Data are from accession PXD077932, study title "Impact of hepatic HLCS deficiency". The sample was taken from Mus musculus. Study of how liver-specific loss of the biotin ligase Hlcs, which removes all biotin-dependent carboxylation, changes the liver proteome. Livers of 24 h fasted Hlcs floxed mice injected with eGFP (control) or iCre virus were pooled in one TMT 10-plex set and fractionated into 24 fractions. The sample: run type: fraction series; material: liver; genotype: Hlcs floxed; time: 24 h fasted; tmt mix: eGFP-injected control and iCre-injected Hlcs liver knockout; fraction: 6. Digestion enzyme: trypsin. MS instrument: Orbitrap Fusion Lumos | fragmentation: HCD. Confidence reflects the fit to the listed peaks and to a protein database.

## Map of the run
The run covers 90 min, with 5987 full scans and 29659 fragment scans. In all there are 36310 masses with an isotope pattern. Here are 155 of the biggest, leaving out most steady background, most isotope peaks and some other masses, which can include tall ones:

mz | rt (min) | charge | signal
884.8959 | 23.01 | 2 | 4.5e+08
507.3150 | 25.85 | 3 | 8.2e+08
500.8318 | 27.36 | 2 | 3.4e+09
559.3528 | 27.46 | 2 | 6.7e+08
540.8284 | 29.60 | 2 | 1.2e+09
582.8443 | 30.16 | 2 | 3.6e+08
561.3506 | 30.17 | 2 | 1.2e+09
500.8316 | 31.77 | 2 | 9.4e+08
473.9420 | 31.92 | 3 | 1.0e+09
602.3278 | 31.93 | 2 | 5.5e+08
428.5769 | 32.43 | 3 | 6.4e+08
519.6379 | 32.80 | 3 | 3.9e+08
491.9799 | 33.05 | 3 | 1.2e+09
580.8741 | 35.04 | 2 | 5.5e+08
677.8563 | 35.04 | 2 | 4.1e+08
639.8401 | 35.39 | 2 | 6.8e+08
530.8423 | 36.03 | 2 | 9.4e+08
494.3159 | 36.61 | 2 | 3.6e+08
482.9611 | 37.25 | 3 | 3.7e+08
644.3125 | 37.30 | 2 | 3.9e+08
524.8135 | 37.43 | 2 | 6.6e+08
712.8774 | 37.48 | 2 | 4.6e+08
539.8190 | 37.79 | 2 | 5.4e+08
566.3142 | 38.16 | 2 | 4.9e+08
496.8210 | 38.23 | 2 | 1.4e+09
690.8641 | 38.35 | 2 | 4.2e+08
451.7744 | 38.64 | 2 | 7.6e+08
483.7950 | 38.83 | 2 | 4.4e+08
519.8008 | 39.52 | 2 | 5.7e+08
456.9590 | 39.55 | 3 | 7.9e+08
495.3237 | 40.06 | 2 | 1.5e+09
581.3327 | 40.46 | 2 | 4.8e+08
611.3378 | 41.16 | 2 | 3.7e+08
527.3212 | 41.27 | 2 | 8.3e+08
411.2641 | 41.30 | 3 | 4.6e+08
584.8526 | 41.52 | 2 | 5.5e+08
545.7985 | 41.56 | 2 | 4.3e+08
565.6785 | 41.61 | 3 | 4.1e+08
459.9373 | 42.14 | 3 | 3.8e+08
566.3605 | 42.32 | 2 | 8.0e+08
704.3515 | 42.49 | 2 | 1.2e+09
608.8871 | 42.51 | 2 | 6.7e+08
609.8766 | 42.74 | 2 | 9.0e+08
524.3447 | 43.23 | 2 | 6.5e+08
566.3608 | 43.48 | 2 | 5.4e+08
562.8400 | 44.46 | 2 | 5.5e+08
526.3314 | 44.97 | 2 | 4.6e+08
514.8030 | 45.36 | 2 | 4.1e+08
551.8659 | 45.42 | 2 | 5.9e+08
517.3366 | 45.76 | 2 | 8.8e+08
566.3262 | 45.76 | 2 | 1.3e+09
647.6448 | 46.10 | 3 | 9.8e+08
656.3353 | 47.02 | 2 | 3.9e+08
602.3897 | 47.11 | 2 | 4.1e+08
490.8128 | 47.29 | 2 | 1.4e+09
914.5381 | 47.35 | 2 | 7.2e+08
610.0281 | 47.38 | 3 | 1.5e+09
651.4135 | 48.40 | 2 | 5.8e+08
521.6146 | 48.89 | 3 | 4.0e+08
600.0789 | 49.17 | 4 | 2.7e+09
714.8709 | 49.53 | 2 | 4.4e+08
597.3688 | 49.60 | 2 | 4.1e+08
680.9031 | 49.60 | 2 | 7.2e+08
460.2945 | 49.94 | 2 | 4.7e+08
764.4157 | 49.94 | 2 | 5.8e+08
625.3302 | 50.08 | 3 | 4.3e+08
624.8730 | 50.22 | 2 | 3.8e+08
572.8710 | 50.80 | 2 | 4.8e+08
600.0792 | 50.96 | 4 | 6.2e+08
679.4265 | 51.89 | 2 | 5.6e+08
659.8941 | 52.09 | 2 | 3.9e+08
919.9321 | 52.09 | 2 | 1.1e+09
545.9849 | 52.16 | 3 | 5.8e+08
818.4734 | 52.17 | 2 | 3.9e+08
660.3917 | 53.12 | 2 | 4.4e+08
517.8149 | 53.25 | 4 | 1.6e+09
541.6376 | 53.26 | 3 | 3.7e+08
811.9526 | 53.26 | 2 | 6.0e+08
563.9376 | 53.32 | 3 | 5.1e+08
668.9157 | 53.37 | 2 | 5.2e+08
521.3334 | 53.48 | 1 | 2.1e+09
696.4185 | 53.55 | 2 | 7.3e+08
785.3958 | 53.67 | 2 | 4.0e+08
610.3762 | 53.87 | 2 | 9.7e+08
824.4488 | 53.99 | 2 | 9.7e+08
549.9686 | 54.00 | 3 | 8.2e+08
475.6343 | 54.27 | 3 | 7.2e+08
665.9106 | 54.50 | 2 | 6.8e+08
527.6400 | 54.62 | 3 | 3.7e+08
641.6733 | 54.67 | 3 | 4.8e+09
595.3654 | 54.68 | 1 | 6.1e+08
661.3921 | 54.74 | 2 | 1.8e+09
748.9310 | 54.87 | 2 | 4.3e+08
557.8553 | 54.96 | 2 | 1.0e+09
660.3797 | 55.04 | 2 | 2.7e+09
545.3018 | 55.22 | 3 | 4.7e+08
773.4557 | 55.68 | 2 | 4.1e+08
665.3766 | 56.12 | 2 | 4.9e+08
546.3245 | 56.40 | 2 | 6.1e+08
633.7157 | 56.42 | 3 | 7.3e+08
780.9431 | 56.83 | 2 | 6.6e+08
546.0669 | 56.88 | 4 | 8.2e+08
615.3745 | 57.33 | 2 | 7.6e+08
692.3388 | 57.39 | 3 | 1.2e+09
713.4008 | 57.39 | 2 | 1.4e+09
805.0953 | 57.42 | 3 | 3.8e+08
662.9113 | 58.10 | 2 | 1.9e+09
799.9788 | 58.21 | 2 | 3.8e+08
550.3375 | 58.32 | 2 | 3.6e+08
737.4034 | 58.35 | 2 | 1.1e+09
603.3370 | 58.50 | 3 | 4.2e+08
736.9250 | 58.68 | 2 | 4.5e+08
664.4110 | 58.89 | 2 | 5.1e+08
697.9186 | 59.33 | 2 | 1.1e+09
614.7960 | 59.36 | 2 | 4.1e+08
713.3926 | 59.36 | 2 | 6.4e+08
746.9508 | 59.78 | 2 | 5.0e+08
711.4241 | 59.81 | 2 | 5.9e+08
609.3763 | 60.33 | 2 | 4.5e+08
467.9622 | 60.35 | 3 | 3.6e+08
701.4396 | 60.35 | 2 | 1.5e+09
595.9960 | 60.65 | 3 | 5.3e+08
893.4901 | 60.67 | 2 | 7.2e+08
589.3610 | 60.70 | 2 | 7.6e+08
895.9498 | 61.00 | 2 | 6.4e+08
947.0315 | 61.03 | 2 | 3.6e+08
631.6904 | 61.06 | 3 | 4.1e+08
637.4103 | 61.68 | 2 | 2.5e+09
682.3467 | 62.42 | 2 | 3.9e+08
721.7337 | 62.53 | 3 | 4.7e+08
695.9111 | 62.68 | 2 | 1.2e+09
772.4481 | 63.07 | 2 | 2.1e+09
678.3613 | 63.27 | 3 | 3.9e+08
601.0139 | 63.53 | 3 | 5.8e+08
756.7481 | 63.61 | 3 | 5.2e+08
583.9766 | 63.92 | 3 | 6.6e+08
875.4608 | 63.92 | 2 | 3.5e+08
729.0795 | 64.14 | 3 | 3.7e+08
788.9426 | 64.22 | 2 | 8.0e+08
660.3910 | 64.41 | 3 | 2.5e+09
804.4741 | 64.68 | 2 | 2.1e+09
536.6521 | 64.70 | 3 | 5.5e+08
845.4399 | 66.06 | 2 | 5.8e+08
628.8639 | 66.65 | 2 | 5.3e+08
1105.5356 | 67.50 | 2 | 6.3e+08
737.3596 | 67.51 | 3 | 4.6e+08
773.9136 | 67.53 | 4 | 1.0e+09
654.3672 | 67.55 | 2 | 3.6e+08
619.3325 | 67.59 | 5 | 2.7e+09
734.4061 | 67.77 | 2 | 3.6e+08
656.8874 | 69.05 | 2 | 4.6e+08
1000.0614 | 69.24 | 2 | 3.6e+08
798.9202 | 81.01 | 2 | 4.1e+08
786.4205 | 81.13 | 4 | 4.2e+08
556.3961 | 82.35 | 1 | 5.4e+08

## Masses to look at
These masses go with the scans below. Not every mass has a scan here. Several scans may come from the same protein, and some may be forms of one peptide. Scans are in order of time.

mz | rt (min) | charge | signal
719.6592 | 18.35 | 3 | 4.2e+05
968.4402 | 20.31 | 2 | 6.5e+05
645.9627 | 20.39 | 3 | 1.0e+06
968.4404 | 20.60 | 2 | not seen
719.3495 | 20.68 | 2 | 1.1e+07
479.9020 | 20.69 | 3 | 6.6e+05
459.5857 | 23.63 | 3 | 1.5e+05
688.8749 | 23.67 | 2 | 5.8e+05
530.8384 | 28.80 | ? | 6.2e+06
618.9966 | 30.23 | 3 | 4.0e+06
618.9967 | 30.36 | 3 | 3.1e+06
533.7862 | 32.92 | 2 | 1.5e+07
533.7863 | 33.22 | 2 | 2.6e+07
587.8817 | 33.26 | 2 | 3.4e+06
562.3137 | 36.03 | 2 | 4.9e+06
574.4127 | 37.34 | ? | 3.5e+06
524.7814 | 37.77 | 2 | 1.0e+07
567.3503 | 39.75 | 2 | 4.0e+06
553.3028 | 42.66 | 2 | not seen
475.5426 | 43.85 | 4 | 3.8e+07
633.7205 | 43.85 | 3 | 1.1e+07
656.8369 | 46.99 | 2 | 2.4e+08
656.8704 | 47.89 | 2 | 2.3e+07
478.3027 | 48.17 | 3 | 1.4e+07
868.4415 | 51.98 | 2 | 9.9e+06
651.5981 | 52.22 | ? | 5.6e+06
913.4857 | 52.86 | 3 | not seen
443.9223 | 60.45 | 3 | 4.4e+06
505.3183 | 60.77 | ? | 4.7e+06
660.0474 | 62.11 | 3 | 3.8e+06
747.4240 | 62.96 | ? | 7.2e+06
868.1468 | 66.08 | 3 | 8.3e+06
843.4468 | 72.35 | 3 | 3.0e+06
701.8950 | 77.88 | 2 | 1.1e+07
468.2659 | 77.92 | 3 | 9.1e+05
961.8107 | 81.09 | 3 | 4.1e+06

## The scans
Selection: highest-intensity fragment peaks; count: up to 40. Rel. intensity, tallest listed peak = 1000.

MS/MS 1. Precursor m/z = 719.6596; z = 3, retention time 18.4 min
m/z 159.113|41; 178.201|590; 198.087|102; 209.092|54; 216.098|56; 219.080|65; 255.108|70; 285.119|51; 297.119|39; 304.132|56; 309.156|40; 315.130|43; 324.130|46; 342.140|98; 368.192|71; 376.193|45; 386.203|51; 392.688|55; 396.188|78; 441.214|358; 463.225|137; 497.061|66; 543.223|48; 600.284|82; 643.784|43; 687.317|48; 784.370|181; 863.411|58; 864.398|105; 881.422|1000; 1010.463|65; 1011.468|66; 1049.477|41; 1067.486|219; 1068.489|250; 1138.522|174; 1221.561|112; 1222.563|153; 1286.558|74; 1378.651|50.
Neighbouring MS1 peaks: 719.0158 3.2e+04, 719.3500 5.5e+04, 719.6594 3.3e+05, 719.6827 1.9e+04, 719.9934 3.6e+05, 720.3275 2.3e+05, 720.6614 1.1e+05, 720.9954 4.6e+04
Candidate sequences: {"GSQSVEGAGVM[Oxidation]AGEPPSHSSGGR": 0.90}
What each peak is: 376.193: y4; 463.225: y5 +S; 600.284: y6 +H; 687.317: y7 +S; 784.370: y8 +P; 392.688: y8 2+; 881.422: y9 +P; 441.214: y9 2+; 1010.463: y10 +E; 1067.486: y11 +G; 1138.522: y12 +A; 863.411: y9-H2O; 864.398: y9-NH3; 1049.477: y11-H2O; 1221.561: y13-CH4SO; 255.108: b3-H2O; 342.140: b4-H2O; 198.087: int SQ-H2O; 216.098: int SQ; 219.080: int M[Oxidation]A; 304.132: int GVM[Oxidation]; 315.130: int EGAG; 1011.468: y10 13C; 1068.489: y11 13C; 1222.563: y13-CH4SO 13C

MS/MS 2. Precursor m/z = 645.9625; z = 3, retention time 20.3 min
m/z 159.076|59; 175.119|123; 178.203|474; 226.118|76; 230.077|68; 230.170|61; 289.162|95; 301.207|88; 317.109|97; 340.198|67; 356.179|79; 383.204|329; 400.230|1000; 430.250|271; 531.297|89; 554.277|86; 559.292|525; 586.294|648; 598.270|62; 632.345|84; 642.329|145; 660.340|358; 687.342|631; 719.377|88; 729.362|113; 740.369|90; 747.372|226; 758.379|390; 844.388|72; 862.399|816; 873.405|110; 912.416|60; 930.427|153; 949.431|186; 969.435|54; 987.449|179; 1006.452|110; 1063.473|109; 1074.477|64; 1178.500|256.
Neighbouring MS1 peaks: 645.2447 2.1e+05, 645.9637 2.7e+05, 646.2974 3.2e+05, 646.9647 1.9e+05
Candidate sequences: {"[TMT6plex]-AEETSDSGGDATGEPGAR": 0.99}
What each peak is: 175.119: y1 +R; 400.230: y4 +PGA; 586.294: y6 +GE; 687.342: y7 +T; 758.379: y8 +A; 873.405: y9 +D; 930.427: y10 +G; 987.449: y11 +G; 1074.477: y12 +S; 301.207: b1 +[TMT6plex]-A; 430.250: b2 +E; 559.292: b3 +E; 660.340: b4 +T; 747.372: b5 +S; 862.399: b6 +D; 949.431: b7 +S; 1006.452: b8 +G; 1063.473: b9 +G; 1178.500: b10 +D; 383.204: y4-NH3; 740.369: y8-H2O; 912.416: y10-H2O; 969.435: y11-H2O; 642.329: b4-H2O; 729.362: b5-H2O; 844.388: b6-H2O; 531.297: a3; 632.345: a4; 719.377: a5; 159.076: int TG; 226.118: int PGA; 230.077: int GGD; 317.109: int DSGG; 230.170: cleaved tag

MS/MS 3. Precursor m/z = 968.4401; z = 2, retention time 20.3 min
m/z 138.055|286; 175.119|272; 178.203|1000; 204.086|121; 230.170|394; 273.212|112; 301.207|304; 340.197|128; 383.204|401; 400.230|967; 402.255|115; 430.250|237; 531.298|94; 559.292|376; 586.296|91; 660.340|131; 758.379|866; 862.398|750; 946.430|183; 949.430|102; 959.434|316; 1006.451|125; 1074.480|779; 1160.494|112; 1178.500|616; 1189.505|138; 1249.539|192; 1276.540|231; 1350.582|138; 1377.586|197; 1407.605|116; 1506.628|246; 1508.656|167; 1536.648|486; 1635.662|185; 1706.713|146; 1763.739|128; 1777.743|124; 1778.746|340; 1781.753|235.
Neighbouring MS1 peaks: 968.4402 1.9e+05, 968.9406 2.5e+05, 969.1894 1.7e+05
The same neutral mass as scan 2, in a different charge state and at about the same time. Shared peaks include that scan's b7, b8, b10, y1, y4, y6, y8 and y12.
Candidate sequences: {"[TMT6plex]-AEETSDSGGDATGEPGAR": 0.99}
What each peak is: 175.119: y1 +R; 400.230: y4 +PGA; 586.296: y6 +GE; 758.379: y8 +AT; 1074.480: y12; 1189.505: y13 +D; 1276.540: y14 +S; 1377.586: y15 +T; 1506.628: y16 +E; 1635.662: y17 +E; 301.207: b1 +[TMT6plex]-A; 430.250: b2 +E; 559.292: b3 +E; 660.340: b4 +T; 862.398: b6 +SD; 949.430: b7 +S; 1006.451: b8 +G; 1178.500: b10 +GD; 1249.539: b11 +A; 1350.582: b12 +T; 1407.605: b13 +G; 1536.648: b14 +E; 383.204: y4-NH3; 1160.494: b10-H2O; 273.212: a1; 402.255: a2; 531.298: a3; 1508.656: a14; 959.434: p-H2O 2+; 230.170: cleaved tag

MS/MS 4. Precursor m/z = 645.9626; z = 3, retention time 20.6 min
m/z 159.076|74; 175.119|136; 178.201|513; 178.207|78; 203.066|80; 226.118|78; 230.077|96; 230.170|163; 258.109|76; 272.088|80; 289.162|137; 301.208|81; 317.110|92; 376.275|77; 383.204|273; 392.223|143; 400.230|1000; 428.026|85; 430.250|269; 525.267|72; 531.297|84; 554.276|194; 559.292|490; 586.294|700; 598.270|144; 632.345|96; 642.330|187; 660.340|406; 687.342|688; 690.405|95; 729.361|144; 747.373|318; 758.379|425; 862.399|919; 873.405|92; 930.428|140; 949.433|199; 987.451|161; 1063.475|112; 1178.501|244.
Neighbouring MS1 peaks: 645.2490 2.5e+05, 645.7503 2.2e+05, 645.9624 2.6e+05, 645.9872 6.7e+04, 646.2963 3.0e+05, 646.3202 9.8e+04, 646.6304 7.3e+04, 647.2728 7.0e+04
The same precursor as scan 2 and at about the same time. The peaks in common include that scan's y1, y4, y6, y7, y8, y9, y10 and y11.
Candidate sequences: {"[TMT6plex]-AEETSDSGGDATGEPGAR": 0.99}
What each peak is: 175.119: y1 +R; 400.230: y4 +PGA; 586.294: y6 +GE; 687.342: y7 +T; 758.379: y8 +A; 873.405: y9 +D; 930.428: y10 +G; 987.451: y11 +G; 301.208: b1 +[TMT6plex]-A; 430.250: b2 +E; 559.292: b3 +E; 660.340: b4 +T; 747.373: b5 +S; 862.399: b6 +D; 949.433: b7 +S; 1063.475: b9 +GG; 1178.501: b10 +D; 383.204: y4-NH3; 642.330: b4-H2O; 729.361: b5-H2O; 531.297: a3; 632.345: a4; 159.076: int TG; 203.066: int SD; 226.118: int PGA; 230.077: int GGD; 317.110: int DSGG; 230.170: cleaved tag

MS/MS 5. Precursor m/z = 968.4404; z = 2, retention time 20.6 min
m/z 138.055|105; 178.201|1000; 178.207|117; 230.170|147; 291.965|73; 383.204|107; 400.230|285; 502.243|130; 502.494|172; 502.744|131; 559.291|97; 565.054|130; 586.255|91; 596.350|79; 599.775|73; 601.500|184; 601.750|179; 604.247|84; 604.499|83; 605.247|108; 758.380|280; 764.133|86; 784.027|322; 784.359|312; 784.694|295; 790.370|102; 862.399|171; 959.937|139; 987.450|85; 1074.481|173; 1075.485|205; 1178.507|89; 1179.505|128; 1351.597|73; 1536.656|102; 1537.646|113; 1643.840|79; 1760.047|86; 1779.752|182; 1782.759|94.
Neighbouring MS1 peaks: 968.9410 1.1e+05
Same neutral mass as scan 4, in a different charge state and at about the same time. Shared peaks include that scan's b3, b6, b10, y4, y8 and y11.
Candidate sequences: {"[TMT6plex]-AEETSDSGGDATGEPGAR": 0.90}
What each peak is: 400.230: y4; 758.380: y8; 987.450: y11 +GGD; 1074.481: y12 +S; 559.291: b3 +[TMT6plex]-AEE; 862.399: b6 +TSD; 1178.507: b10; 1536.656: b14; 383.204: y4-NH3; 586.255: y13-H2O 2+; 230.170: cleaved tag; 1075.485: y12 13C; 1179.505: b10 13C; 1537.646: b14 13C

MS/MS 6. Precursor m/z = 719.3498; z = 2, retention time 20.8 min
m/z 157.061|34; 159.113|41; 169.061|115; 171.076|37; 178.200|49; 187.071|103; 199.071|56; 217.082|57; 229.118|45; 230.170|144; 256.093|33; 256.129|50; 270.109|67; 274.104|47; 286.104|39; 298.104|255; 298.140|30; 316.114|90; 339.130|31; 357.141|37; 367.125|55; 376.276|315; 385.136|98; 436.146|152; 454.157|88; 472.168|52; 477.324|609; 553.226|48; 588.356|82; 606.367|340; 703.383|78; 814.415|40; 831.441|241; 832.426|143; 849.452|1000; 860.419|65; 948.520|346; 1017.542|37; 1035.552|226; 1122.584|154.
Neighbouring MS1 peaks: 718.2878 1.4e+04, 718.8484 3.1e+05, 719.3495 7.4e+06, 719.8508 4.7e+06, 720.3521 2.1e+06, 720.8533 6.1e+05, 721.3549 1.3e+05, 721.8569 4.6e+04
Candidate sequences: {"EGESSVENETK[TMT6plex]": 0.99}
What each peak is: 376.276: y1 +K[TMT6plex]; 477.324: y2 +T; 606.367: y3 +E; 849.452: y5 +EN; 948.520: y6 +V; 1035.552: y7 +S; 1122.584: y8 +S; 187.071: b2 +EG; 316.114: b3 +E; 588.356: y3-H2O; 703.383: y4-NH3; 831.441: y5-H2O; 832.426: y5-NH3; 1017.542: y7-H2O; 169.061: b2-H2O; 298.104: b3-H2O; 385.136: b4-H2O; 472.168: b5-H2O; 199.071: int ES-H2O; 217.082: int ES; 229.118: int VE; 256.093: int GES-H2O; 274.104: int GES; 230.170: cleaved tag

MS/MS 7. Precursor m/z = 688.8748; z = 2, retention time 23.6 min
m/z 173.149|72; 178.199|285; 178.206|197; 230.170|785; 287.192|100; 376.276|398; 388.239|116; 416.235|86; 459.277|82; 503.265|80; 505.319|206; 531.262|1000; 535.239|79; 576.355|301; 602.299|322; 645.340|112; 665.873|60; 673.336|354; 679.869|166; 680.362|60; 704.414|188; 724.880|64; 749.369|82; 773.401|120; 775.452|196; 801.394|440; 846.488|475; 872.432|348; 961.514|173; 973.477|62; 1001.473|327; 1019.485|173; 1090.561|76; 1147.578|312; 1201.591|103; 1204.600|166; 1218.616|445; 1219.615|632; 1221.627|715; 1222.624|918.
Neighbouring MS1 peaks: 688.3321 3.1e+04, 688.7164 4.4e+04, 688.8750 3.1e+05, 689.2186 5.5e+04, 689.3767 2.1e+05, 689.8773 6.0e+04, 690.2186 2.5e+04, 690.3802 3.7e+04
Candidate sequences: {"[TMT6plex]-GEDAAQAEK[TMT6plex]": 0.99}
What each peak is: 376.276: y1 +K[TMT6plex]; 505.319: y2 +E; 576.355: y3 +A; 704.414: y4 +Q; 775.452: y5 +A; 846.488: y6 +A; 961.514: y7 +D; 1090.561: y8 +E; 287.192: b1 +[TMT6plex]-G; 416.235: b2 +E; 531.262: b3 +D; 602.299: b4 +A; 673.336: b5 +A; 801.394: b6 +Q; 872.432: b7 +A; 1001.473: b8 +E; 388.239: a2; 503.265: a3; 645.340: a5; 773.401: a6; 973.477: a8; 679.869: p-H2O 2+; 680.362: p-NH3 2+; 230.170: cleaved tag

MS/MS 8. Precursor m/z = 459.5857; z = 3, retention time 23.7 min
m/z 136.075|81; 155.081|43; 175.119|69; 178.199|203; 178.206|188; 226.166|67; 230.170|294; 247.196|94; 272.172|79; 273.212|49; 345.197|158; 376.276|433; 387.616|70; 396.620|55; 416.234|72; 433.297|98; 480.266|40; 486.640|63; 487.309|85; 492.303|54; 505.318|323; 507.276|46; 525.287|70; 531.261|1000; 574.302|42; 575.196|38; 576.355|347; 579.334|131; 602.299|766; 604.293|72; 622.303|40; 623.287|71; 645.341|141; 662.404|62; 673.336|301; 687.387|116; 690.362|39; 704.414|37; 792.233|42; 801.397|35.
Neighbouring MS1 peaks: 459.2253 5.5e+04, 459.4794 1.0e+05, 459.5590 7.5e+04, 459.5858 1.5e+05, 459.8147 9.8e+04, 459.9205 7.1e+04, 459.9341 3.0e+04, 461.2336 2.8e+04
The same neutral mass as scan 7, in a different charge state and at about the same time. The peaks in common include that scan's b3, b4, b5, b6, y1, y2, y3 and y4.
Candidate sequences: {"[TMT6plex]-GEDAAQAEK[TMT6plex]": 0.99}
What each peak is: 376.276: y1 +K[TMT6plex]; 505.318: y2 +E; 576.355: y3 +A; 704.414: y4 +Q; 416.234: b2 +[TMT6plex]-GE; 531.261: b3 +D; 602.299: b4 +A; 673.336: b5 +A; 801.397: b6 +Q; 487.309: y2-H2O; 687.387: y4-NH3; 574.302: a4; 645.341: a5; 230.170: cleaved tag

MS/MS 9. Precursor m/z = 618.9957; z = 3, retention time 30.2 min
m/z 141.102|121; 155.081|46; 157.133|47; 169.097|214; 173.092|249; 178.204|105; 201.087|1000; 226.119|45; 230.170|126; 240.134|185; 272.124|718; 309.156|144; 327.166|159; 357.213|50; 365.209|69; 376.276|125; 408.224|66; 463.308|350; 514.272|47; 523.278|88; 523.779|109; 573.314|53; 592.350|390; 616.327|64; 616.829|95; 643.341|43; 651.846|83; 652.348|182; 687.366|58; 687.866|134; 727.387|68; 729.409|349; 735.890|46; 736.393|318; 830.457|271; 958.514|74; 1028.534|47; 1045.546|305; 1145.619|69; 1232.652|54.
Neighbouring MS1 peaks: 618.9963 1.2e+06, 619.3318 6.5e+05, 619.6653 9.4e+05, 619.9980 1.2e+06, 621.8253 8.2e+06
Candidate sequences: {"AEALPAASVSQTHESK[TMT6plex]": 0.99}
What each peak is: 376.276: y1 +K[TMT6plex]; 463.308: y2 +S; 592.350: y3 +E; 729.409: y4 +H; 365.209: y4 2+; 830.457: y5 +T; 958.514: y6 +Q; 1045.546: y7 +S; 523.278: y7 2+; 616.327: y9 2+ +SV; 651.846: y10 2+ +A; 687.366: y11 2+ +A; 735.890: y12 2+ +P; 201.087: b2 +AE; 272.124: b3 +A; 514.272: y7-H2O 2+; 173.092: a2; 141.102: int PA-CO; 169.097: int PA; 240.134: int PAA; 327.166: int PAAS; 230.170: cleaved tag; 523.779: y7 2+ 13C; 616.829: y9 2+ 13C

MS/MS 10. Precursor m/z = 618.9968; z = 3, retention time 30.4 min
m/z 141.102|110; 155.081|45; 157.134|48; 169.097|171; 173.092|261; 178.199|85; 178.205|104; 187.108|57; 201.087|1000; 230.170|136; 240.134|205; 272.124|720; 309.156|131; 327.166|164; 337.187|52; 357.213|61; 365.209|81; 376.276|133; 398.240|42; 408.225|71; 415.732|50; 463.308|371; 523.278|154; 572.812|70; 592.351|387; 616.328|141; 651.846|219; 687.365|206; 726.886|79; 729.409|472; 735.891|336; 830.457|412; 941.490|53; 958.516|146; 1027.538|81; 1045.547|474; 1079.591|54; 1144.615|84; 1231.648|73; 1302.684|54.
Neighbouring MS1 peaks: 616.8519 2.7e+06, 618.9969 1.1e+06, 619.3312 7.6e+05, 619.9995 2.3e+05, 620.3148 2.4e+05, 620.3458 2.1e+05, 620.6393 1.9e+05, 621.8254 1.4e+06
Same precursor as scan 9 and at about the same time. Recurring here: that scan's y5, y6, y7, y7 2+, y9 2+, y10 2+, y11 2+ and y12 2+.
Candidate sequences: {"AEALPAASVSQTHESK[TMT6plex]": 0.99}
What each peak is: 376.276: y1 +K[TMT6plex]; 463.308: y2 +S; 592.351: y3 +E; 729.409: y4 +H; 365.209: y4 2+; 830.457: y5 +T; 415.732: y5 2+; 958.516: y6 +Q; 1045.547: y7 +S; 523.278: y7 2+; 1144.615: y8 +V; 572.812: y8 2+; 1231.648: y9 +S; 616.328: y9 2+; 1302.684: y10 +A; 651.846: y10 2+; 687.365: y11 2+ +A; 735.891: y12 2+ +P; 201.087: b2 +AE; 272.124: b3 +A; 941.490: y6-NH3; 1027.538: y7-H2O; 726.886: y12-H2O 2+; 173.092: a2; 141.102: int PA-CO; 169.097: int PA; 187.108: int SV; 240.134: int PAA; 327.166: int PAAS; 230.170: cleaved tag

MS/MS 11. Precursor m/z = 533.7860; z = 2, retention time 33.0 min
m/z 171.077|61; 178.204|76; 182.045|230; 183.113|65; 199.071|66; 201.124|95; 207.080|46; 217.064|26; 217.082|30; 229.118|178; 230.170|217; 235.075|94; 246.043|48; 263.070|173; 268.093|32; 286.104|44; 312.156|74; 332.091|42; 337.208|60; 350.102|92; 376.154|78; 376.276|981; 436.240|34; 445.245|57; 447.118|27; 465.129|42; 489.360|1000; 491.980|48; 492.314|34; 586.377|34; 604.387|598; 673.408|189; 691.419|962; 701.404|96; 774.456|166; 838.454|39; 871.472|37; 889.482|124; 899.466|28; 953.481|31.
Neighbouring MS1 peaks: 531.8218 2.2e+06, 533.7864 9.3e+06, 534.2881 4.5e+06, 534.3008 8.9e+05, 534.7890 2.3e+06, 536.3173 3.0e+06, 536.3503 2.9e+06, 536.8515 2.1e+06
Candidate sequences: {"LDM[Oxidation]SDLK[TMT6plex]": 0.99}
What each peak is: 376.276: y1 +K[TMT6plex]; 489.360: y2 +L; 604.387: y3 +D; 691.419: y4 +S; 838.454: y5 +M[Oxidation]; 953.481: y6 +D; 229.118: b2 +LD; 376.154: b3 +M[Oxidation]; 586.377: y3-H2O; 673.408: y4-H2O; 337.208: y4-H2O 2+; 774.456: y5-CH4SO; 889.482: y6-CH4SO; 312.156: b3-CH4SO; 201.124: a2; 207.080: int M[Oxidation]S-CO; 217.064: int M[Oxidation]S-H2O; 235.075: int M[Oxidation]S; 263.070: int DM[Oxidation]; 332.091: int DM[Oxidation]S-H2O; 350.102: int DM[Oxidation]S; 465.129: int DM[Oxidation]SD; 230.170: cleaved tag

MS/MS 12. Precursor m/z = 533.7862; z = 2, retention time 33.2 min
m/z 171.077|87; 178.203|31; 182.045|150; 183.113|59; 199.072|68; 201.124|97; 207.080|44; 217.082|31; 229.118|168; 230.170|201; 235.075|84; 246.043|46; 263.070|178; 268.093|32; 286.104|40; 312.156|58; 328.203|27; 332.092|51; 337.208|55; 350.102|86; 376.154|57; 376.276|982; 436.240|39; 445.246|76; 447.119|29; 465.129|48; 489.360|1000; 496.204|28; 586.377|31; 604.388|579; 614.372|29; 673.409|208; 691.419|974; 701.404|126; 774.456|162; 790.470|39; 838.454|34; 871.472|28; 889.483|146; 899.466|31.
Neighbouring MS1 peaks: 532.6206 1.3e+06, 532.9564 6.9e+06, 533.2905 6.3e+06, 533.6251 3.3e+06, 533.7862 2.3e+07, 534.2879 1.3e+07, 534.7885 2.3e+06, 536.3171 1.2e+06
Same precursor as scan 11 and at about the same time. Recurring here: scan 11's b2, b3, y1, y2, y3, y4 and y5.
Candidate sequences: {"LDM[Oxidation]SDLK[TMT6plex]": 0.99}
What each peak is: 376.276: y1 +K[TMT6plex]; 489.360: y2 +L; 604.388: y3 +D; 691.419: y4 +S; 838.454: y5 +M[Oxidation]; 229.118: b2 +LD; 376.154: b3 +M[Oxidation]; 586.377: y3-H2O; 673.409: y4-H2O; 337.208: y4-H2O 2+; 774.456: y5-CH4SO; 889.483: y6-CH4SO; 312.156: b3-CH4SO; 201.124: a2; 207.080: int M[Oxidation]S-CO; 235.075: int M[Oxidation]S; 263.070: int DM[Oxidation]; 332.092: int DM[Oxidation]S-H2O; 350.102: int DM[Oxidation]S; 465.129: int DM[Oxidation]SD; 230.170: cleaved tag

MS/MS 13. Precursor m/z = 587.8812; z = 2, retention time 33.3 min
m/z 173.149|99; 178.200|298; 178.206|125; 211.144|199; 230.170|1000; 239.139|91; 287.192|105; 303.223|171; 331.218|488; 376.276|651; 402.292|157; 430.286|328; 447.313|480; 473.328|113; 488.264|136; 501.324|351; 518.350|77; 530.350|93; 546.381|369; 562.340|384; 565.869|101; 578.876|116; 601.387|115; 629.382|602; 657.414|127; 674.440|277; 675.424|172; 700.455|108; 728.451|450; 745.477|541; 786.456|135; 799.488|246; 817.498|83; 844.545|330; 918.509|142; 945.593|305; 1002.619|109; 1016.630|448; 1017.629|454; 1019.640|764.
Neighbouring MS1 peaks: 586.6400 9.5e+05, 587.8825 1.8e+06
Candidate sequences: {"[TMT6plex]-TVAQVAK[TMT6plex]": 0.99}
What each peak is: 376.276: y1 +K[TMT6plex]; 447.313: y2 +A; 546.381: y3 +V; 674.440: y4 +Q; 745.477: y5 +A; 844.545: y6 +V; 331.218: b1 +[TMT6plex]-T; 430.286: b2 +V; 501.324: b3 +A; 629.382: b4 +Q; 728.451: b5 +V; 799.488: b6 +A; 657.414: y4-NH3; 303.223: a1; 402.292: a2; 473.328: a3; 601.387: a4; 700.455: a5; 578.876: p-H2O 2+; 230.170: cleaved tag

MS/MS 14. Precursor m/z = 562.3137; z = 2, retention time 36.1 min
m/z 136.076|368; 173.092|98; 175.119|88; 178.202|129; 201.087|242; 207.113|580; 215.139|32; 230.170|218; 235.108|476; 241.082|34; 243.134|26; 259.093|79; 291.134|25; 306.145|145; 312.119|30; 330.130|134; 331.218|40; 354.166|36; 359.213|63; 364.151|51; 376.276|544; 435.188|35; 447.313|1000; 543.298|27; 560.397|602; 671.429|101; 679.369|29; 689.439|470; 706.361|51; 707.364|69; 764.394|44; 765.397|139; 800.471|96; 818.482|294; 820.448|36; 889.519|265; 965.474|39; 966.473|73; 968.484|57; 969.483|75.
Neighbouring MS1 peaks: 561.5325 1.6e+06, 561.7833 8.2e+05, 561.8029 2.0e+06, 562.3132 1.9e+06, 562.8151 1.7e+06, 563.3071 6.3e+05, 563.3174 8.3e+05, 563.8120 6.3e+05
Candidate sequences: {"AYAEELAK[TMT6plex]": 0.99}
What each peak is: 376.276: y1 +K[TMT6plex]; 447.313: y2 +A; 560.397: y3 +L; 689.439: y4 +E; 818.482: y5 +E; 889.519: y6 +A; 235.108: b2 +AY; 306.145: b3 +A; 435.188: b4 +E; 671.429: y4-H2O; 800.471: y5-H2O; 207.113: a2; 173.092: int AE-CO; 201.087: int AE; 215.139: int EL-CO; 241.082: int EE-H2O; 243.134: int EL; 259.093: int EE; 312.119: int AEE-H2O; 330.130: int AEE; 364.151: int YAE; 136.076: imm Y; 230.170: cleaved tag

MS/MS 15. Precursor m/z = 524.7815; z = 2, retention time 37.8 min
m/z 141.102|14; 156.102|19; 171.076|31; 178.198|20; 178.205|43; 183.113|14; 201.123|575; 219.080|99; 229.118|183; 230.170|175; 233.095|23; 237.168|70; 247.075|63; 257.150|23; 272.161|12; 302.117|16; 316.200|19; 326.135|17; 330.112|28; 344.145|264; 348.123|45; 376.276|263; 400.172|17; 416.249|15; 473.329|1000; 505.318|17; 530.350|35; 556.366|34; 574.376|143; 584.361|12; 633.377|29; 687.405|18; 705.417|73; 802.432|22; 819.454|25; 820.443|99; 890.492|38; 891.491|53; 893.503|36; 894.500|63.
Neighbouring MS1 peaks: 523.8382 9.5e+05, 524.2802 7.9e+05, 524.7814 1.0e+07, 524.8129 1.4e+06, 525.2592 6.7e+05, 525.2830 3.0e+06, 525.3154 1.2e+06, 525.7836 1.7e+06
Candidate sequences: {"DIDMTPK[TMT6plex]": 0.99}
What each peak is: 376.276: y1 +K[TMT6plex]; 473.329: y2 +P; 574.376: y3 +T; 705.417: y4 +M; 820.443: y5 +D; 229.118: b2 +DI; 344.145: b3 +D; 556.366: y3-H2O; 687.405: y4-H2O; 802.432: y5-H2O; 326.135: b3-H2O; 201.123: a2; 219.080: int DM-CO; 233.095: int MT; 247.075: int DM; 330.112: int DMT-H2O; 348.123: int DMT; 230.170: cleaved tag

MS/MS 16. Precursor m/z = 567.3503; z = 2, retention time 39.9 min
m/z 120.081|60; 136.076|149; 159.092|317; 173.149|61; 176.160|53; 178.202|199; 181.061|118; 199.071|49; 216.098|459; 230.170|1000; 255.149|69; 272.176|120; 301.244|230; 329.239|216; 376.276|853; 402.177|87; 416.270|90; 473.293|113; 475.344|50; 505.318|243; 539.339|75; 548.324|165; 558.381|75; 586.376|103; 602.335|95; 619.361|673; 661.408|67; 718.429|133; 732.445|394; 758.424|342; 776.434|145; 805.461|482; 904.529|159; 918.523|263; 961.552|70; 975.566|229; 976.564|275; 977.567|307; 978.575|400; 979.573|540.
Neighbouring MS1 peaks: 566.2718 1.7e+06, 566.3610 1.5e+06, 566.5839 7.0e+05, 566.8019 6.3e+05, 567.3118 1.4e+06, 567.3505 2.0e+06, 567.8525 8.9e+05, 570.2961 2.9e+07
Candidate sequences: {"[TMT6plex]-VSGLGDK[TMT6plex]": 0.99}
What each peak is: 376.276: y1 +K[TMT6plex]; 548.324: y3 +GD; 661.408: y4 +L; 718.429: y5 +G; 805.461: y6 +S; 329.239: b1 +[TMT6plex]-V; 416.270: b2 +S; 473.293: b3 +G; 586.376: b4 +L; 758.424: b6 +GD; 301.244: a1; 558.381: a4; 230.170: cleaved tag

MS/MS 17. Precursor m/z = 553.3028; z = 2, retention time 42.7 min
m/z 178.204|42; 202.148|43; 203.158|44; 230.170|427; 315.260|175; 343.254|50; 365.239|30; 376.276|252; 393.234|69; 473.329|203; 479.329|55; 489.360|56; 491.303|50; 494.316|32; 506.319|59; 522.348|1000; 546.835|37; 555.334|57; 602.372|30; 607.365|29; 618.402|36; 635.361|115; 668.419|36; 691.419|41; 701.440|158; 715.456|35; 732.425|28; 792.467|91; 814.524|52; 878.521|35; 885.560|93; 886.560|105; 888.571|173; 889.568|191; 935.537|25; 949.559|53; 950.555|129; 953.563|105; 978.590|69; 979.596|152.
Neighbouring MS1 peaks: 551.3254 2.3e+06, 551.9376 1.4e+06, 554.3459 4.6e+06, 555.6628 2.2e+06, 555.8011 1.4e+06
Candidate sequences: no confident match

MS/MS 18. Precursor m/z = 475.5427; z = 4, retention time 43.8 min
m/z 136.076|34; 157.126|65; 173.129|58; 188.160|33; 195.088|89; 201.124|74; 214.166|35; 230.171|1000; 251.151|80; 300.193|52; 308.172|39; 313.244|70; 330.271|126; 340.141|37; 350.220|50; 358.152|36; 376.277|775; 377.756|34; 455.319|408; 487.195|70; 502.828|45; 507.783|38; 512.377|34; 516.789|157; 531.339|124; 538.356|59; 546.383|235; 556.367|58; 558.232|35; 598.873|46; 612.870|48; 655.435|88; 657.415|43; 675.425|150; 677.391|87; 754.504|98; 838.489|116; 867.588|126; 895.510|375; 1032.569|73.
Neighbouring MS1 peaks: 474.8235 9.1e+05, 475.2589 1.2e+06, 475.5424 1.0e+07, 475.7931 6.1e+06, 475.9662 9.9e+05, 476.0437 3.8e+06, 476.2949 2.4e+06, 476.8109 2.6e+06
Candidate sequences: {"K[TMT6plex]PTVVLHGYEAVK[TMT6plex]": 0.90, "[TMT6plex]-KPTVVLHGYEAVK[TMT6plex]": 0.10}
The peaks do not settle the modification site.
What each peak is for the first candidate: 376.277: y1 +K[TMT6plex]; 546.383: y3 +AV; 675.425: y4 +E; 838.489: y5 +Y; 895.510: y6 +G; 1032.569: y7 +H; 516.789: y7 2+; 455.319: b2 +K[TMT6plex]P; 556.367: b3 +T; 655.435: b4 +V; 754.504: b5 +V; 377.756: b5 2+; 867.588: b6 +L; 502.828: b7 2+ +H; 531.339: b8 2+ +G; 612.870: b9 2+ +Y; 677.391: b10 2+ +E; 657.415: y4-H2O; 507.783: y7-H2O 2+; 538.356: b3-H2O; 330.271: a1; 173.129: int TV-CO; 195.088: int HG; 201.124: int TV; 251.151: int LH; 300.193: int TVV; 308.172: int LHG; 350.220: int VLH; 358.152: int HGY; 487.195: int HGYE; 136.076: imm Y; 230.171: cleaved tag

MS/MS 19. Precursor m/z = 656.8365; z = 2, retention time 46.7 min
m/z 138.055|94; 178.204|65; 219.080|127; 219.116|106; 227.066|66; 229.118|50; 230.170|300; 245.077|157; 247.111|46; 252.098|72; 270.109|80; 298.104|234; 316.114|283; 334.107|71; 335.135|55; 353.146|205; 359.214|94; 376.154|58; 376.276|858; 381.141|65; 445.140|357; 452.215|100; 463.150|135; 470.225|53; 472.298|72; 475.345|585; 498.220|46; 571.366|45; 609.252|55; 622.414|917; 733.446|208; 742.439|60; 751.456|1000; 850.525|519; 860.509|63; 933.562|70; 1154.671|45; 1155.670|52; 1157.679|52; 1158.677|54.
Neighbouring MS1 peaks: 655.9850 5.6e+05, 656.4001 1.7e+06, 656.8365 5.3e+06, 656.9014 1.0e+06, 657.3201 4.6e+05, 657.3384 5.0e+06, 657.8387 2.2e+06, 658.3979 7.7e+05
Candidate sequences: {"EDAM[Oxidation]VEFVK[TMT6plex]": 0.99}
What each peak is: 376.276: y1 +K[TMT6plex]; 475.345: y2 +V; 622.414: y3 +F; 751.456: y4 +E; 850.525: y5 +V; 245.077: b2 +ED; 316.114: b3 +A; 463.150: b4 +M[Oxidation]; 733.446: y4-H2O; 933.562: y6-CH4SO; 227.066: b2-H2O; 298.104: b3-H2O; 445.140: b4-H2O; 498.220: b5-CH4SO; 219.080: int AM[Oxidation]; 219.116: int M[Oxidation]V-CO; 229.118: int VE; 247.111: int M[Oxidation]V; 334.107: int DAM[Oxidation]; 376.154: int M[Oxidation]VE; 230.170: cleaved tag

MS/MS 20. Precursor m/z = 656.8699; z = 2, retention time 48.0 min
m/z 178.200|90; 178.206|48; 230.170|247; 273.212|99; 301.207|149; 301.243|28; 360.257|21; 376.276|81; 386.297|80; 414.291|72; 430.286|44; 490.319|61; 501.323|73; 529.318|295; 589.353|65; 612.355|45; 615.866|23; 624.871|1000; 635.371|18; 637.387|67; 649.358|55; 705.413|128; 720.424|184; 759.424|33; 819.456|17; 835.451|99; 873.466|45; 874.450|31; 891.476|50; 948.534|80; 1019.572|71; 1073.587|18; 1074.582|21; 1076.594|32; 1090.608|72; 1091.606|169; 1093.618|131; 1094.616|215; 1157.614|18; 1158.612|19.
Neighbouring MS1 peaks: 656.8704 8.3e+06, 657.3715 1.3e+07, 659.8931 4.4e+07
Candidate sequences: {"[TMT6plex]-AIDM[Oxidation]FNK[TMT6plex]": 0.99}
What each peak is: 376.276: y1 +K[TMT6plex]; 490.319: y2 +N; 637.387: y3 +F; 301.207: b1 +[TMT6plex]-A; 414.291: b2 +I; 529.318: b3 +D; 720.424: y4-CH4SO; 835.451: y5-CH4SO; 948.534: y6-CH4SO; 612.355: b4-CH4SO; 759.424: b5-CH4SO; 873.466: b6-CH4SO; 273.212: a1; 386.297: a2; 501.323: a3; 624.871: p-CH4SO 2+; 230.170: cleaved tag

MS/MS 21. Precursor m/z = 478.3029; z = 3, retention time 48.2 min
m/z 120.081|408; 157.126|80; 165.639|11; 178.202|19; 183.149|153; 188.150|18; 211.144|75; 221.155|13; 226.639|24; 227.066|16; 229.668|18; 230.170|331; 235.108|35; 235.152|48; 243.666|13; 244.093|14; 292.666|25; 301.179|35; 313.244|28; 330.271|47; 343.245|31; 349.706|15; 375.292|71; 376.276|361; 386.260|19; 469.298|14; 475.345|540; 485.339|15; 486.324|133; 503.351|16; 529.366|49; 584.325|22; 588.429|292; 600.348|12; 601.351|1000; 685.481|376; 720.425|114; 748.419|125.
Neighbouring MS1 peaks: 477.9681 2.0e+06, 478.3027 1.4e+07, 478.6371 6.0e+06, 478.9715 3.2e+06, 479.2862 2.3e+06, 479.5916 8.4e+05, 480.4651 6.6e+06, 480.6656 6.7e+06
Candidate sequences: {"K[TMT6plex]QDFPLVK[TMT6plex]": 0.45, "[TMT6plex]-KQDFPLVK[TMT6plex]": 0.45}
The peaks do not settle the modification site.
What each peak is for the first candidate: 376.276: y1 +K[TMT6plex]; 475.345: y2 +V; 588.429: y3 +L; 685.481: y4 +P; 343.245: y4 2+; 486.324: b2 +K[TMT6plex]Q; 243.666: b2 2+; 601.351: b3 +D; 301.179: b3 2+; 748.419: b4 +F; 469.298: b2-NH3; 235.152: b2-NH3 2+; 584.325: b3-NH3; 292.666: b3-NH3 2+; 330.271: a1; 720.425: a4; 183.149: int PL-CO; 211.144: int PL; 244.093: int QD; 120.081: imm F; 230.170: cleaved tag

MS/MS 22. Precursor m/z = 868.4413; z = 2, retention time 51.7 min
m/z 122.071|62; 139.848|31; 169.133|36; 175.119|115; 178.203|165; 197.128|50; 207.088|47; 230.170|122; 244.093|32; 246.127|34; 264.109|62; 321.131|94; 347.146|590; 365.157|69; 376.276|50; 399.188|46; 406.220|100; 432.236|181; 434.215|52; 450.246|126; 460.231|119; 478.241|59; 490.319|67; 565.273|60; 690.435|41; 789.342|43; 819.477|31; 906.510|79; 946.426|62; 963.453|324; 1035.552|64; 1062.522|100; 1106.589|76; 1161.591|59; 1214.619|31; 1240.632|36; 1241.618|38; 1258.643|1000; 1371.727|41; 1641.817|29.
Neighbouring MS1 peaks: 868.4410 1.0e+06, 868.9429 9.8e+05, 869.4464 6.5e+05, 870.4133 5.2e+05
Candidate sequences: {"ADGLC[Carbamidomethyl]LAESETVNK[TMT6plex]": 0.90}
What each peak is: 376.276: y1 +K[TMT6plex]; 490.319: y2 +N; 690.435: y4 +TV; 819.477: y5 +E; 906.510: y6 +S; 1035.552: y7 +E; 1106.589: y8 +A; 244.093: b3 +ADG; 230.170: cleaved tag

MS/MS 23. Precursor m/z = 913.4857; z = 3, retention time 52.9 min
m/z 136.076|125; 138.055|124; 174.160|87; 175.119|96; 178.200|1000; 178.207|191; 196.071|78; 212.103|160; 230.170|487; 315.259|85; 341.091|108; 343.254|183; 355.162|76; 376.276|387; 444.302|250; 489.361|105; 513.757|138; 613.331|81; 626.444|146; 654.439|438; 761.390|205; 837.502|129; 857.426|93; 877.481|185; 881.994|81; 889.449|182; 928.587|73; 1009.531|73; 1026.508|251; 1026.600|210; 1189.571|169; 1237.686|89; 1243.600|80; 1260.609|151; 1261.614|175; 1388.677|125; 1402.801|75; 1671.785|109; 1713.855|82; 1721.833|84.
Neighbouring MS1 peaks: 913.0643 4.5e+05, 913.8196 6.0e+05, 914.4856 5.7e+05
Candidate sequences: {"[TMT6plex]-LTPIPSTSPNLQAYHQGNTQVSR": 0.99}
What each peak is: 175.119: y1 +R; 761.390: y7; 889.449: y8 +Q; 1026.508: y9 +H; 513.757: y9 2+; 1189.571: y10 +Y; 1260.609: y11 +A; 1388.677: y12 +Q; 343.254: b1 +[TMT6plex]-L; 444.302: b2 +T; 654.439: b4 +PI; 1026.600: b8; 1009.531: b17-NH3 2+; 315.259: a1; 626.444: a4; 212.103: int PN; 136.076: imm Y; 230.170: cleaved tag; 1261.614: y11 13C

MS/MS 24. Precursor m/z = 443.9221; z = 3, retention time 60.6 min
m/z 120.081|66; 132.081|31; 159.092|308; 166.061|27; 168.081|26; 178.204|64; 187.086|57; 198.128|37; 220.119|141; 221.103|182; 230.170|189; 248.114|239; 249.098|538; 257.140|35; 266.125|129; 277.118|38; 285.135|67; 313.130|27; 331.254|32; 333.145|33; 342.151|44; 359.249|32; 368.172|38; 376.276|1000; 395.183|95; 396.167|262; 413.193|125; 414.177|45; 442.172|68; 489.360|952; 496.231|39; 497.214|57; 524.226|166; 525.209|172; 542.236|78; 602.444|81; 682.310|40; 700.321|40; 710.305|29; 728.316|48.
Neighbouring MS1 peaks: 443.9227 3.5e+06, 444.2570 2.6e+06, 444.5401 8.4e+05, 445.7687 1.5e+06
Candidate sequences: {"QHFEWLLK[TMT6plex]": 0.99}
What each peak is: 376.276: y1 +K[TMT6plex]; 489.360: y2 +L; 602.444: y3 +L; 266.125: b2 +QH; 413.193: b3 +F; 542.236: b4 +E; 728.316: b5 +W; 359.249: y1-NH3; 248.114: b2-H2O; 249.098: b2-NH3; 395.183: b3-H2O; 396.167: b3-NH3; 524.226: b4-H2O; 525.209: b4-NH3; 710.305: b5-H2O; 700.321: a5; 257.140: int HF-CO; 277.118: int FE; 285.135: int HF; 414.177: int HFE; 120.081: imm F; 159.092: imm W; 230.170: cleaved tag

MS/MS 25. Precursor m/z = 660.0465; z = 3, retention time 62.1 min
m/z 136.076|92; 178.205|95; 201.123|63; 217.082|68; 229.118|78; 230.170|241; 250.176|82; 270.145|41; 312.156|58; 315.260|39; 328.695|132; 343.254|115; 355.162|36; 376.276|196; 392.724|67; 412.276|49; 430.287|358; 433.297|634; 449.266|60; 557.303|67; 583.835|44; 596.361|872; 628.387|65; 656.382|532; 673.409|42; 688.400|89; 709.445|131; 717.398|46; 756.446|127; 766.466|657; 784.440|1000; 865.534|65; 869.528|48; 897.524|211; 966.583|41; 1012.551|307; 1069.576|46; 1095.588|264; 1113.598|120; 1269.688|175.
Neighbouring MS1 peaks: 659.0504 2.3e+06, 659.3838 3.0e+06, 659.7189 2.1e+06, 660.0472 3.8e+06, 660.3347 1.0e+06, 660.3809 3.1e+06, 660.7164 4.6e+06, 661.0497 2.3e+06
Candidate sequences: {"[TMT6plex]-ISPEQIDTVGIYGK[TMT6plex]": 0.99}
What each peak is: 376.276: y1 +K[TMT6plex]; 433.297: y2 +G; 596.361: y3 +Y; 709.445: y4 +I; 766.466: y5 +G; 865.534: y6 +V; 966.583: y7 +T; 343.254: b1 +[TMT6plex]-I; 430.287: b2 +S; 656.382: b4 +PE; 784.440: b5 +Q; 897.524: b6 +I; 1012.551: b7 +D; 1113.598: b8 +T; 1269.688: b10 +VG; 717.398: y11-H2O 2+; 412.276: b2-H2O; 1095.588: b8-H2O; 315.260: a1; 628.387: a4; 756.446: a5; 869.528: a6; 201.123: int TV; 217.082: int DT; 229.118: int ID; 355.162: int PEQ; 136.076: imm Y; 230.170: cleaved tag

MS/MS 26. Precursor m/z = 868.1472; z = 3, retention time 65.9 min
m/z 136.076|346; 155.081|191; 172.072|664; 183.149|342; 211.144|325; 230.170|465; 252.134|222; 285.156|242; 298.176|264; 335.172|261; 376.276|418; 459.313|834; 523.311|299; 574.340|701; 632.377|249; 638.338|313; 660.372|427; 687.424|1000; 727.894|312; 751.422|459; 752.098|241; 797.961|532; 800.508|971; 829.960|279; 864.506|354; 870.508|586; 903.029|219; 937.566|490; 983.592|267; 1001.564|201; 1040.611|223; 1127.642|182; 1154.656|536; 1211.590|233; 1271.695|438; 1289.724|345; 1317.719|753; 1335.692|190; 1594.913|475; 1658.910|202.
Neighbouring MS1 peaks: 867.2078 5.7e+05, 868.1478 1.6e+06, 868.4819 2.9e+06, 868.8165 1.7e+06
Candidate sequences: {"GNLPPGPTPLPIIGNYHLIDM[Oxidation]K[TMT6plex]": 0.99}
What each peak is: 376.276: y1 +K[TMT6plex]; 523.311: y2 +M[Oxidation]; 638.338: y3 +D; 751.422: y4 +I; 864.506: y5 +L; 1001.564: y6 +H; 1335.692: y9 +GNY; 1658.910: y12 +PII; 829.960: y12 2+; 172.072: b2 +GN; 285.156: b3 +L; 1154.656: b12; 459.313: y2-CH4SO; 574.340: y3-CH4SO; 687.424: y4-CH4SO; 800.508: y5-CH4SO; 937.566: y6-CH4SO; 1271.695: y9-CH4SO; 1594.913: y12-CH4SO; 797.961: y12-CH4SO 2+; 252.134: int PPG; 136.076: imm Y; 230.170: cleaved tag

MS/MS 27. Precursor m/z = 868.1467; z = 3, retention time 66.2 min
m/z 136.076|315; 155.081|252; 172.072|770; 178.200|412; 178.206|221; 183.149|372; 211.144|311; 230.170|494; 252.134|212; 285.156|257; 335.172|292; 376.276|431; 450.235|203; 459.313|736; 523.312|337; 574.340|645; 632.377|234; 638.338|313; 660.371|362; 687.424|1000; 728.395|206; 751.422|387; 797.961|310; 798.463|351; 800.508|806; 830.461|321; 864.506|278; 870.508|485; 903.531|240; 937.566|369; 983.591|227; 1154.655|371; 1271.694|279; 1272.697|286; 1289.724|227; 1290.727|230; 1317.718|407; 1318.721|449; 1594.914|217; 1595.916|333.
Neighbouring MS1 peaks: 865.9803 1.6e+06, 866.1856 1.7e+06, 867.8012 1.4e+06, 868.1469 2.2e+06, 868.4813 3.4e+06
Same precursor as scan 26 and at about the same time. Shared peaks include that scan's b2, b3, b12, y1, y2, y3, y4 and y5.
Candidate sequences: {"GNLPPGPTPLPIIGNYHLIDM[Oxidation]K[TMT6plex]": 0.90}
What each peak is: 376.276: y1 +K[TMT6plex]; 523.312: y2 +M[Oxidation]; 638.338: y3 +D; 751.422: y4 +I; 864.506: y5 +L; 172.072: b2 +GN; 285.156: b3 +L; 1154.655: b12; 459.313: y2-CH4SO; 574.340: y3-CH4SO; 687.424: y4-CH4SO; 800.508: y5-CH4SO; 937.566: y6-CH4SO; 1271.694: y9-CH4SO; 1594.914: y12-CH4SO; 252.134: int PPG; 450.235: int PPGPT; 136.076: imm Y; 230.170: cleaved tag; 1272.697: y9-CH4SO 13C; 1595.916: y12-CH4SO 13C

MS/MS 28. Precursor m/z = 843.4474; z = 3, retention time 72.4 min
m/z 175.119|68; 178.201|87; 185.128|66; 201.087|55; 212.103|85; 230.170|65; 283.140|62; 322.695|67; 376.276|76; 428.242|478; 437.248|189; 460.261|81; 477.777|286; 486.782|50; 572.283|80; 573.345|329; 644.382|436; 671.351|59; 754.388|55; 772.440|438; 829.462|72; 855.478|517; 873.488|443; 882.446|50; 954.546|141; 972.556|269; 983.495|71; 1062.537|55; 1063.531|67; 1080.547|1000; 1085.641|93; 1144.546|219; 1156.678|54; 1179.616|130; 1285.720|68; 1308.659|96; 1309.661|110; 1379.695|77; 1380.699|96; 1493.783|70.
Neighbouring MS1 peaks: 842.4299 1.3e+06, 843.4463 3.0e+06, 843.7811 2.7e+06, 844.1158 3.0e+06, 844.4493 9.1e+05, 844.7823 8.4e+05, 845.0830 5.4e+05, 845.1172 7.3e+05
Candidate sequences: {"[TMT6plex]-ETLAQTVLAEVPTQM[Oxidation]VSYFR": 0.99}
What each peak is: 175.119: y1 +R; 572.283: y4 +SYF; 671.351: y5 +V; 1144.546: y9; 460.261: b2 +[TMT6plex]-ET; 573.345: b3 +L; 644.382: b4 +A; 772.440: b5 +Q; 873.488: b6 +T; 972.556: b7 +V; 1085.641: b8 +L; 1156.678: b9 +A; 1285.720: b10 +E; 754.388: y6-CH4SO; 882.446: y7-CH4SO; 983.495: y8-CH4SO; 1080.547: y9-CH4SO; 1179.616: y10-CH4SO; 1308.659: y11-CH4SO; 1379.695: y12-CH4SO; 855.478: b6-H2O; 954.546: b7-H2O; 185.128: int LA; 201.087: int AE; 230.170: cleaved tag; 1309.661: y11-CH4SO 13C; 1380.699: y12-CH4SO 13C

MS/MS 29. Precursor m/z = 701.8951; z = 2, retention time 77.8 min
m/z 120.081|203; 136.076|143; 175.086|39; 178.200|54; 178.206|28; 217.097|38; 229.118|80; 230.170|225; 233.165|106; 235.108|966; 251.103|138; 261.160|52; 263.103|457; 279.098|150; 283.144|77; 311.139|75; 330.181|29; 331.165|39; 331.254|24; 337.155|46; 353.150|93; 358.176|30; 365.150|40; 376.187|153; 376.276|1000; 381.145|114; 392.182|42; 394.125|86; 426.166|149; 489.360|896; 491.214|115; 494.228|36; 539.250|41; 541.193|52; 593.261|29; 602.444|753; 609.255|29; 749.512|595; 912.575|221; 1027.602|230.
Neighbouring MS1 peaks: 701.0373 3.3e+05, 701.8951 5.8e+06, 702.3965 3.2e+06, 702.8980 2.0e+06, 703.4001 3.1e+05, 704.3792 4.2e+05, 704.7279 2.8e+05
Candidate sequences: {"DFIDYFLIK[TMT6plex]": 0.99}
What each peak is: 376.276: y1 +K[TMT6plex]; 489.360: y2 +I; 602.444: y3 +L; 749.512: y4 +F; 912.575: y5 +Y; 1027.602: y6 +D; 263.103: b2 +DF; 376.187: b3 +I; 491.214: b4 +D; 358.176: b3-H2O; 235.108: a2; 229.118: int ID; 233.165: int FI-CO; 251.103: int DY-CO; 261.160: int FI; 279.098: int DY; 283.144: int YF-CO; 311.139: int YF; 392.182: int IDY; 426.166: int DYF; 539.250: int FIDY; 120.081: imm F; 136.076: imm Y; 230.170: cleaved tag

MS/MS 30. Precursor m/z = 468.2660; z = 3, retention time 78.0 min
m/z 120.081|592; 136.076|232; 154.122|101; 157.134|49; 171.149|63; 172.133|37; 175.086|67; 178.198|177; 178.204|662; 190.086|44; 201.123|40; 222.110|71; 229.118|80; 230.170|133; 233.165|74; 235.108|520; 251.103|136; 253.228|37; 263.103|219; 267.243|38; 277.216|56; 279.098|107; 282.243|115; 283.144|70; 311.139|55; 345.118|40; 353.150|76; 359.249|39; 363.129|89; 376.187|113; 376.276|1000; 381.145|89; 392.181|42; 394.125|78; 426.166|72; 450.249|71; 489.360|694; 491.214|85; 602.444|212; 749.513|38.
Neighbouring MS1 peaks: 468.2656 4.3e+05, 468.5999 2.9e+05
Same neutral mass as scan 29, at another charge and at about the same time. Recurring here: scan 29's b2, b3, b4, y1, y2, y3 and y4.
Candidate sequences: {"DFIDYFLIK[TMT6plex]": 0.99}
What each peak is: 376.276: y1 +K[TMT6plex]; 489.360: y2 +I; 602.444: y3 +L; 749.513: y4 +F; 263.103: b2 +DF; 376.187: b3 +I; 491.214: b4 +D; 359.249: y1-NH3; 235.108: a2; 201.123: int ID-CO; 229.118: int ID; 251.103: int DY-CO; 279.098: int DY; 283.144: int YF-CO; 311.139: int YF; 392.181: int IDY; 426.166: int DYF; 120.081: imm F; 136.076: imm Y; 230.170: cleaved tag

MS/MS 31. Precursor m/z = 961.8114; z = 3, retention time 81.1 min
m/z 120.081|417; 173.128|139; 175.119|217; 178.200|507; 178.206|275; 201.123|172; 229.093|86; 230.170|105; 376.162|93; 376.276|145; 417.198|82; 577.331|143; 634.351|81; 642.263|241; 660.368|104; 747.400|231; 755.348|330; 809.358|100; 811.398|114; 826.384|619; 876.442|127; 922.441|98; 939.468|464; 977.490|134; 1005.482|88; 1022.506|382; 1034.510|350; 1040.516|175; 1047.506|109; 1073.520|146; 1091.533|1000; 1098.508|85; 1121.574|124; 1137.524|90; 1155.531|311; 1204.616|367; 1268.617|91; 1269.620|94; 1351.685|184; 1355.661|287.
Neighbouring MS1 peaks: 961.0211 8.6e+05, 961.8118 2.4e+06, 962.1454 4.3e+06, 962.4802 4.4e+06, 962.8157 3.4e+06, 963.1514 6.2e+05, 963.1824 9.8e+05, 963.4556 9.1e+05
Candidate sequences: {"NNFEHLAITVTDLFIGGTESM[Oxidation]STTLR": 0.99}
What each peak is: 175.119: y1 +R; 577.331: y5; 811.398: y7 +SM[Oxidation]; 1098.508: y10 +GTE; 1155.531: y11 +G; 1268.617: y12 +I; 229.093: b2 +NN; 376.162: b3 +F; 642.263: b5 +EH; 755.348: b6 +L; 826.384: b7 +A; 939.468: b8 +I; 1040.516: b9 +T; 1355.661: b12 +VTD; 660.368: y6-CH4SO; 747.400: y7-CH4SO; 876.442: y8-CH4SO; 977.490: y9-CH4SO; 1034.510: y10-CH4SO; 1091.533: y11-CH4SO; 1137.524: y11-H2O; 1204.616: y12-CH4SO; 1351.685: y13-CH4SO; 809.358: b7-NH3; 1022.506: b9-H2O; 173.128: int TV-CO; 201.123: int TV; 417.198: int TVTD; 120.081: imm F; 1269.620: y12 13C

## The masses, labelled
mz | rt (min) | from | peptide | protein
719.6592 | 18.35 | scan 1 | GSQSVEGAGVM[Oxidation]AGEPPSHSSGGR | Washc2
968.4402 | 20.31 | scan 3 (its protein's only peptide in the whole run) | [TMT6plex]-AEETSDSGGDATGEPGAR | Tmub2 (rests on one peptide)
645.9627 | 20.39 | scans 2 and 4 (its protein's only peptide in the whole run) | [TMT6plex]-AEETSDSGGDATGEPGAR | Tmub2 (rests on one peptide)
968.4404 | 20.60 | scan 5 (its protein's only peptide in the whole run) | [TMT6plex]-AEETSDSGGDATGEPGAR | Tmub2 (rests on one peptide)
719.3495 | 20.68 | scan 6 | EGESSVENETK[TMT6plex] | Cavin2
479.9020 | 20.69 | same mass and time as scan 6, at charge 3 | EGESSVENETK[TMT6plex] | Cavin2
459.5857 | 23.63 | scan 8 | [TMT6plex]-GEDAAQAEK[TMT6plex] | Cavin2
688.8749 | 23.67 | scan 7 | [TMT6plex]-GEDAAQAEK[TMT6plex] | Cavin2
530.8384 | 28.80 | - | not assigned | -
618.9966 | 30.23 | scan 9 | AEALPAASVSQTHESK[TMT6plex] | Washc2
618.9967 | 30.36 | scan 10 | AEALPAASVSQTHESK[TMT6plex] | Washc2
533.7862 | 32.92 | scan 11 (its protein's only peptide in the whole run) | LDM[Oxidation]SDLK[TMT6plex] | Scd1 (or a close relative) (rests on one peptide)
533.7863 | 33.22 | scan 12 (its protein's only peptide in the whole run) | LDM[Oxidation]SDLK[TMT6plex] | Scd1 (or a close relative) (rests on one peptide)
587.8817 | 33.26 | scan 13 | [TMT6plex]-TVAQVAK[TMT6plex] | Chid1
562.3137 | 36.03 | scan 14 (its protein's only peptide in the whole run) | AYAEELAK[TMT6plex] | Hsd17b12 (rests on one peptide)
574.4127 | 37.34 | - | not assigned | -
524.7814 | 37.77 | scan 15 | DIDMTPK[TMT6plex] | Cyp2c40
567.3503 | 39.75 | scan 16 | [TMT6plex]-VSGLGDK[TMT6plex] | Flna
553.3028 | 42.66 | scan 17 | not assigned | -
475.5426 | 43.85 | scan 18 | K[TMT6plex]PTVVLHGYEAVK[TMT6plex] (site uncertain) | Cyp2c54 (or a close relative)
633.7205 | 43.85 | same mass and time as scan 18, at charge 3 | K[TMT6plex]PTVVLHGYEAVK[TMT6plex] (site uncertain) | Cyp2c54 (or a close relative)
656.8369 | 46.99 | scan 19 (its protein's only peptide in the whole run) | EDAM[Oxidation]VEFVK[TMT6plex] | Acbd3 (rests on one peptide)
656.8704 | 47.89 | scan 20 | [TMT6plex]-AIDM[Oxidation]FNK[TMT6plex] | Tomm70
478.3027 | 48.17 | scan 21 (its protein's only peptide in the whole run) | K[TMT6plex]QDFPLVK[TMT6plex] (site uncertain) | Atp6v1e1 (rests on one peptide)
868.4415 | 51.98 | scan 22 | ADGLC[Carbamidomethyl]LAESETVNK[TMT6plex] | Ankle2
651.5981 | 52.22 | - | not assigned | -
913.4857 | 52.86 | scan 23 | [TMT6plex]-LTPIPSTSPNLQAYHQGNTQVSR | Prune1
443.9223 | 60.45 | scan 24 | QHFEWLLK[TMT6plex] | Prep
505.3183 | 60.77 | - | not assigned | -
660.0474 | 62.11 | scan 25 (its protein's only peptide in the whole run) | [TMT6plex]-ISPEQIDTVGIYGK[TMT6plex] | Lgals8 (rests on one peptide)
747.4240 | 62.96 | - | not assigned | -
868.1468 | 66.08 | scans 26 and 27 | GNLPPGPTPLPIIGNYHLIDM[Oxidation]K[TMT6plex] | Cyp2c40
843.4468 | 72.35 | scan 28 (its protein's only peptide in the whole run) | [TMT6plex]-ETLAQTVLAEVPTQM[Oxidation]VSYFR | Cpne1 (rests on one peptide)
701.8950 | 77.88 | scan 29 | DFIDYFLIK[TMT6plex] | Cyp2c54 (or a close relative)
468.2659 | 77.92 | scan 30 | DFIDYFLIK[TMT6plex] | Cyp2c54 (or a close relative)
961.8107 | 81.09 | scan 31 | NNFEHLAITVTDLFIGGTESM[Oxidation]STTLR | Cyp2c54

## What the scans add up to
- Scans 1, 9 and 10: 2 peptides of WASH complex subunit 2 (Washc2, Q6PGL7). These scans cover residues 489-504 and 1136-1158 of its 1334 residues.
- Scans 6, 7 and 8: 2 peptides of Caveolae-associated protein 2 (Cavin2, Q63918). These scans cover residues 2-10 and 304-314 of its 418 residues.
- Scans 15, 26 and 27: 2 peptides of Cytochrome P450 2C40 (Cyp2c40, P56657). These scans cover residues 27-48 and 466-472 of its 491 residues.
- Scans 18, 29, 30 and 31: 3 peptides of Cytochrome P450 2C54 (Cyp2c54, Q6XVG2). These scans cover residues 72-84, 262-270 and 282-307 of its 490 residues. 2 of the peptides could also come from a close relative.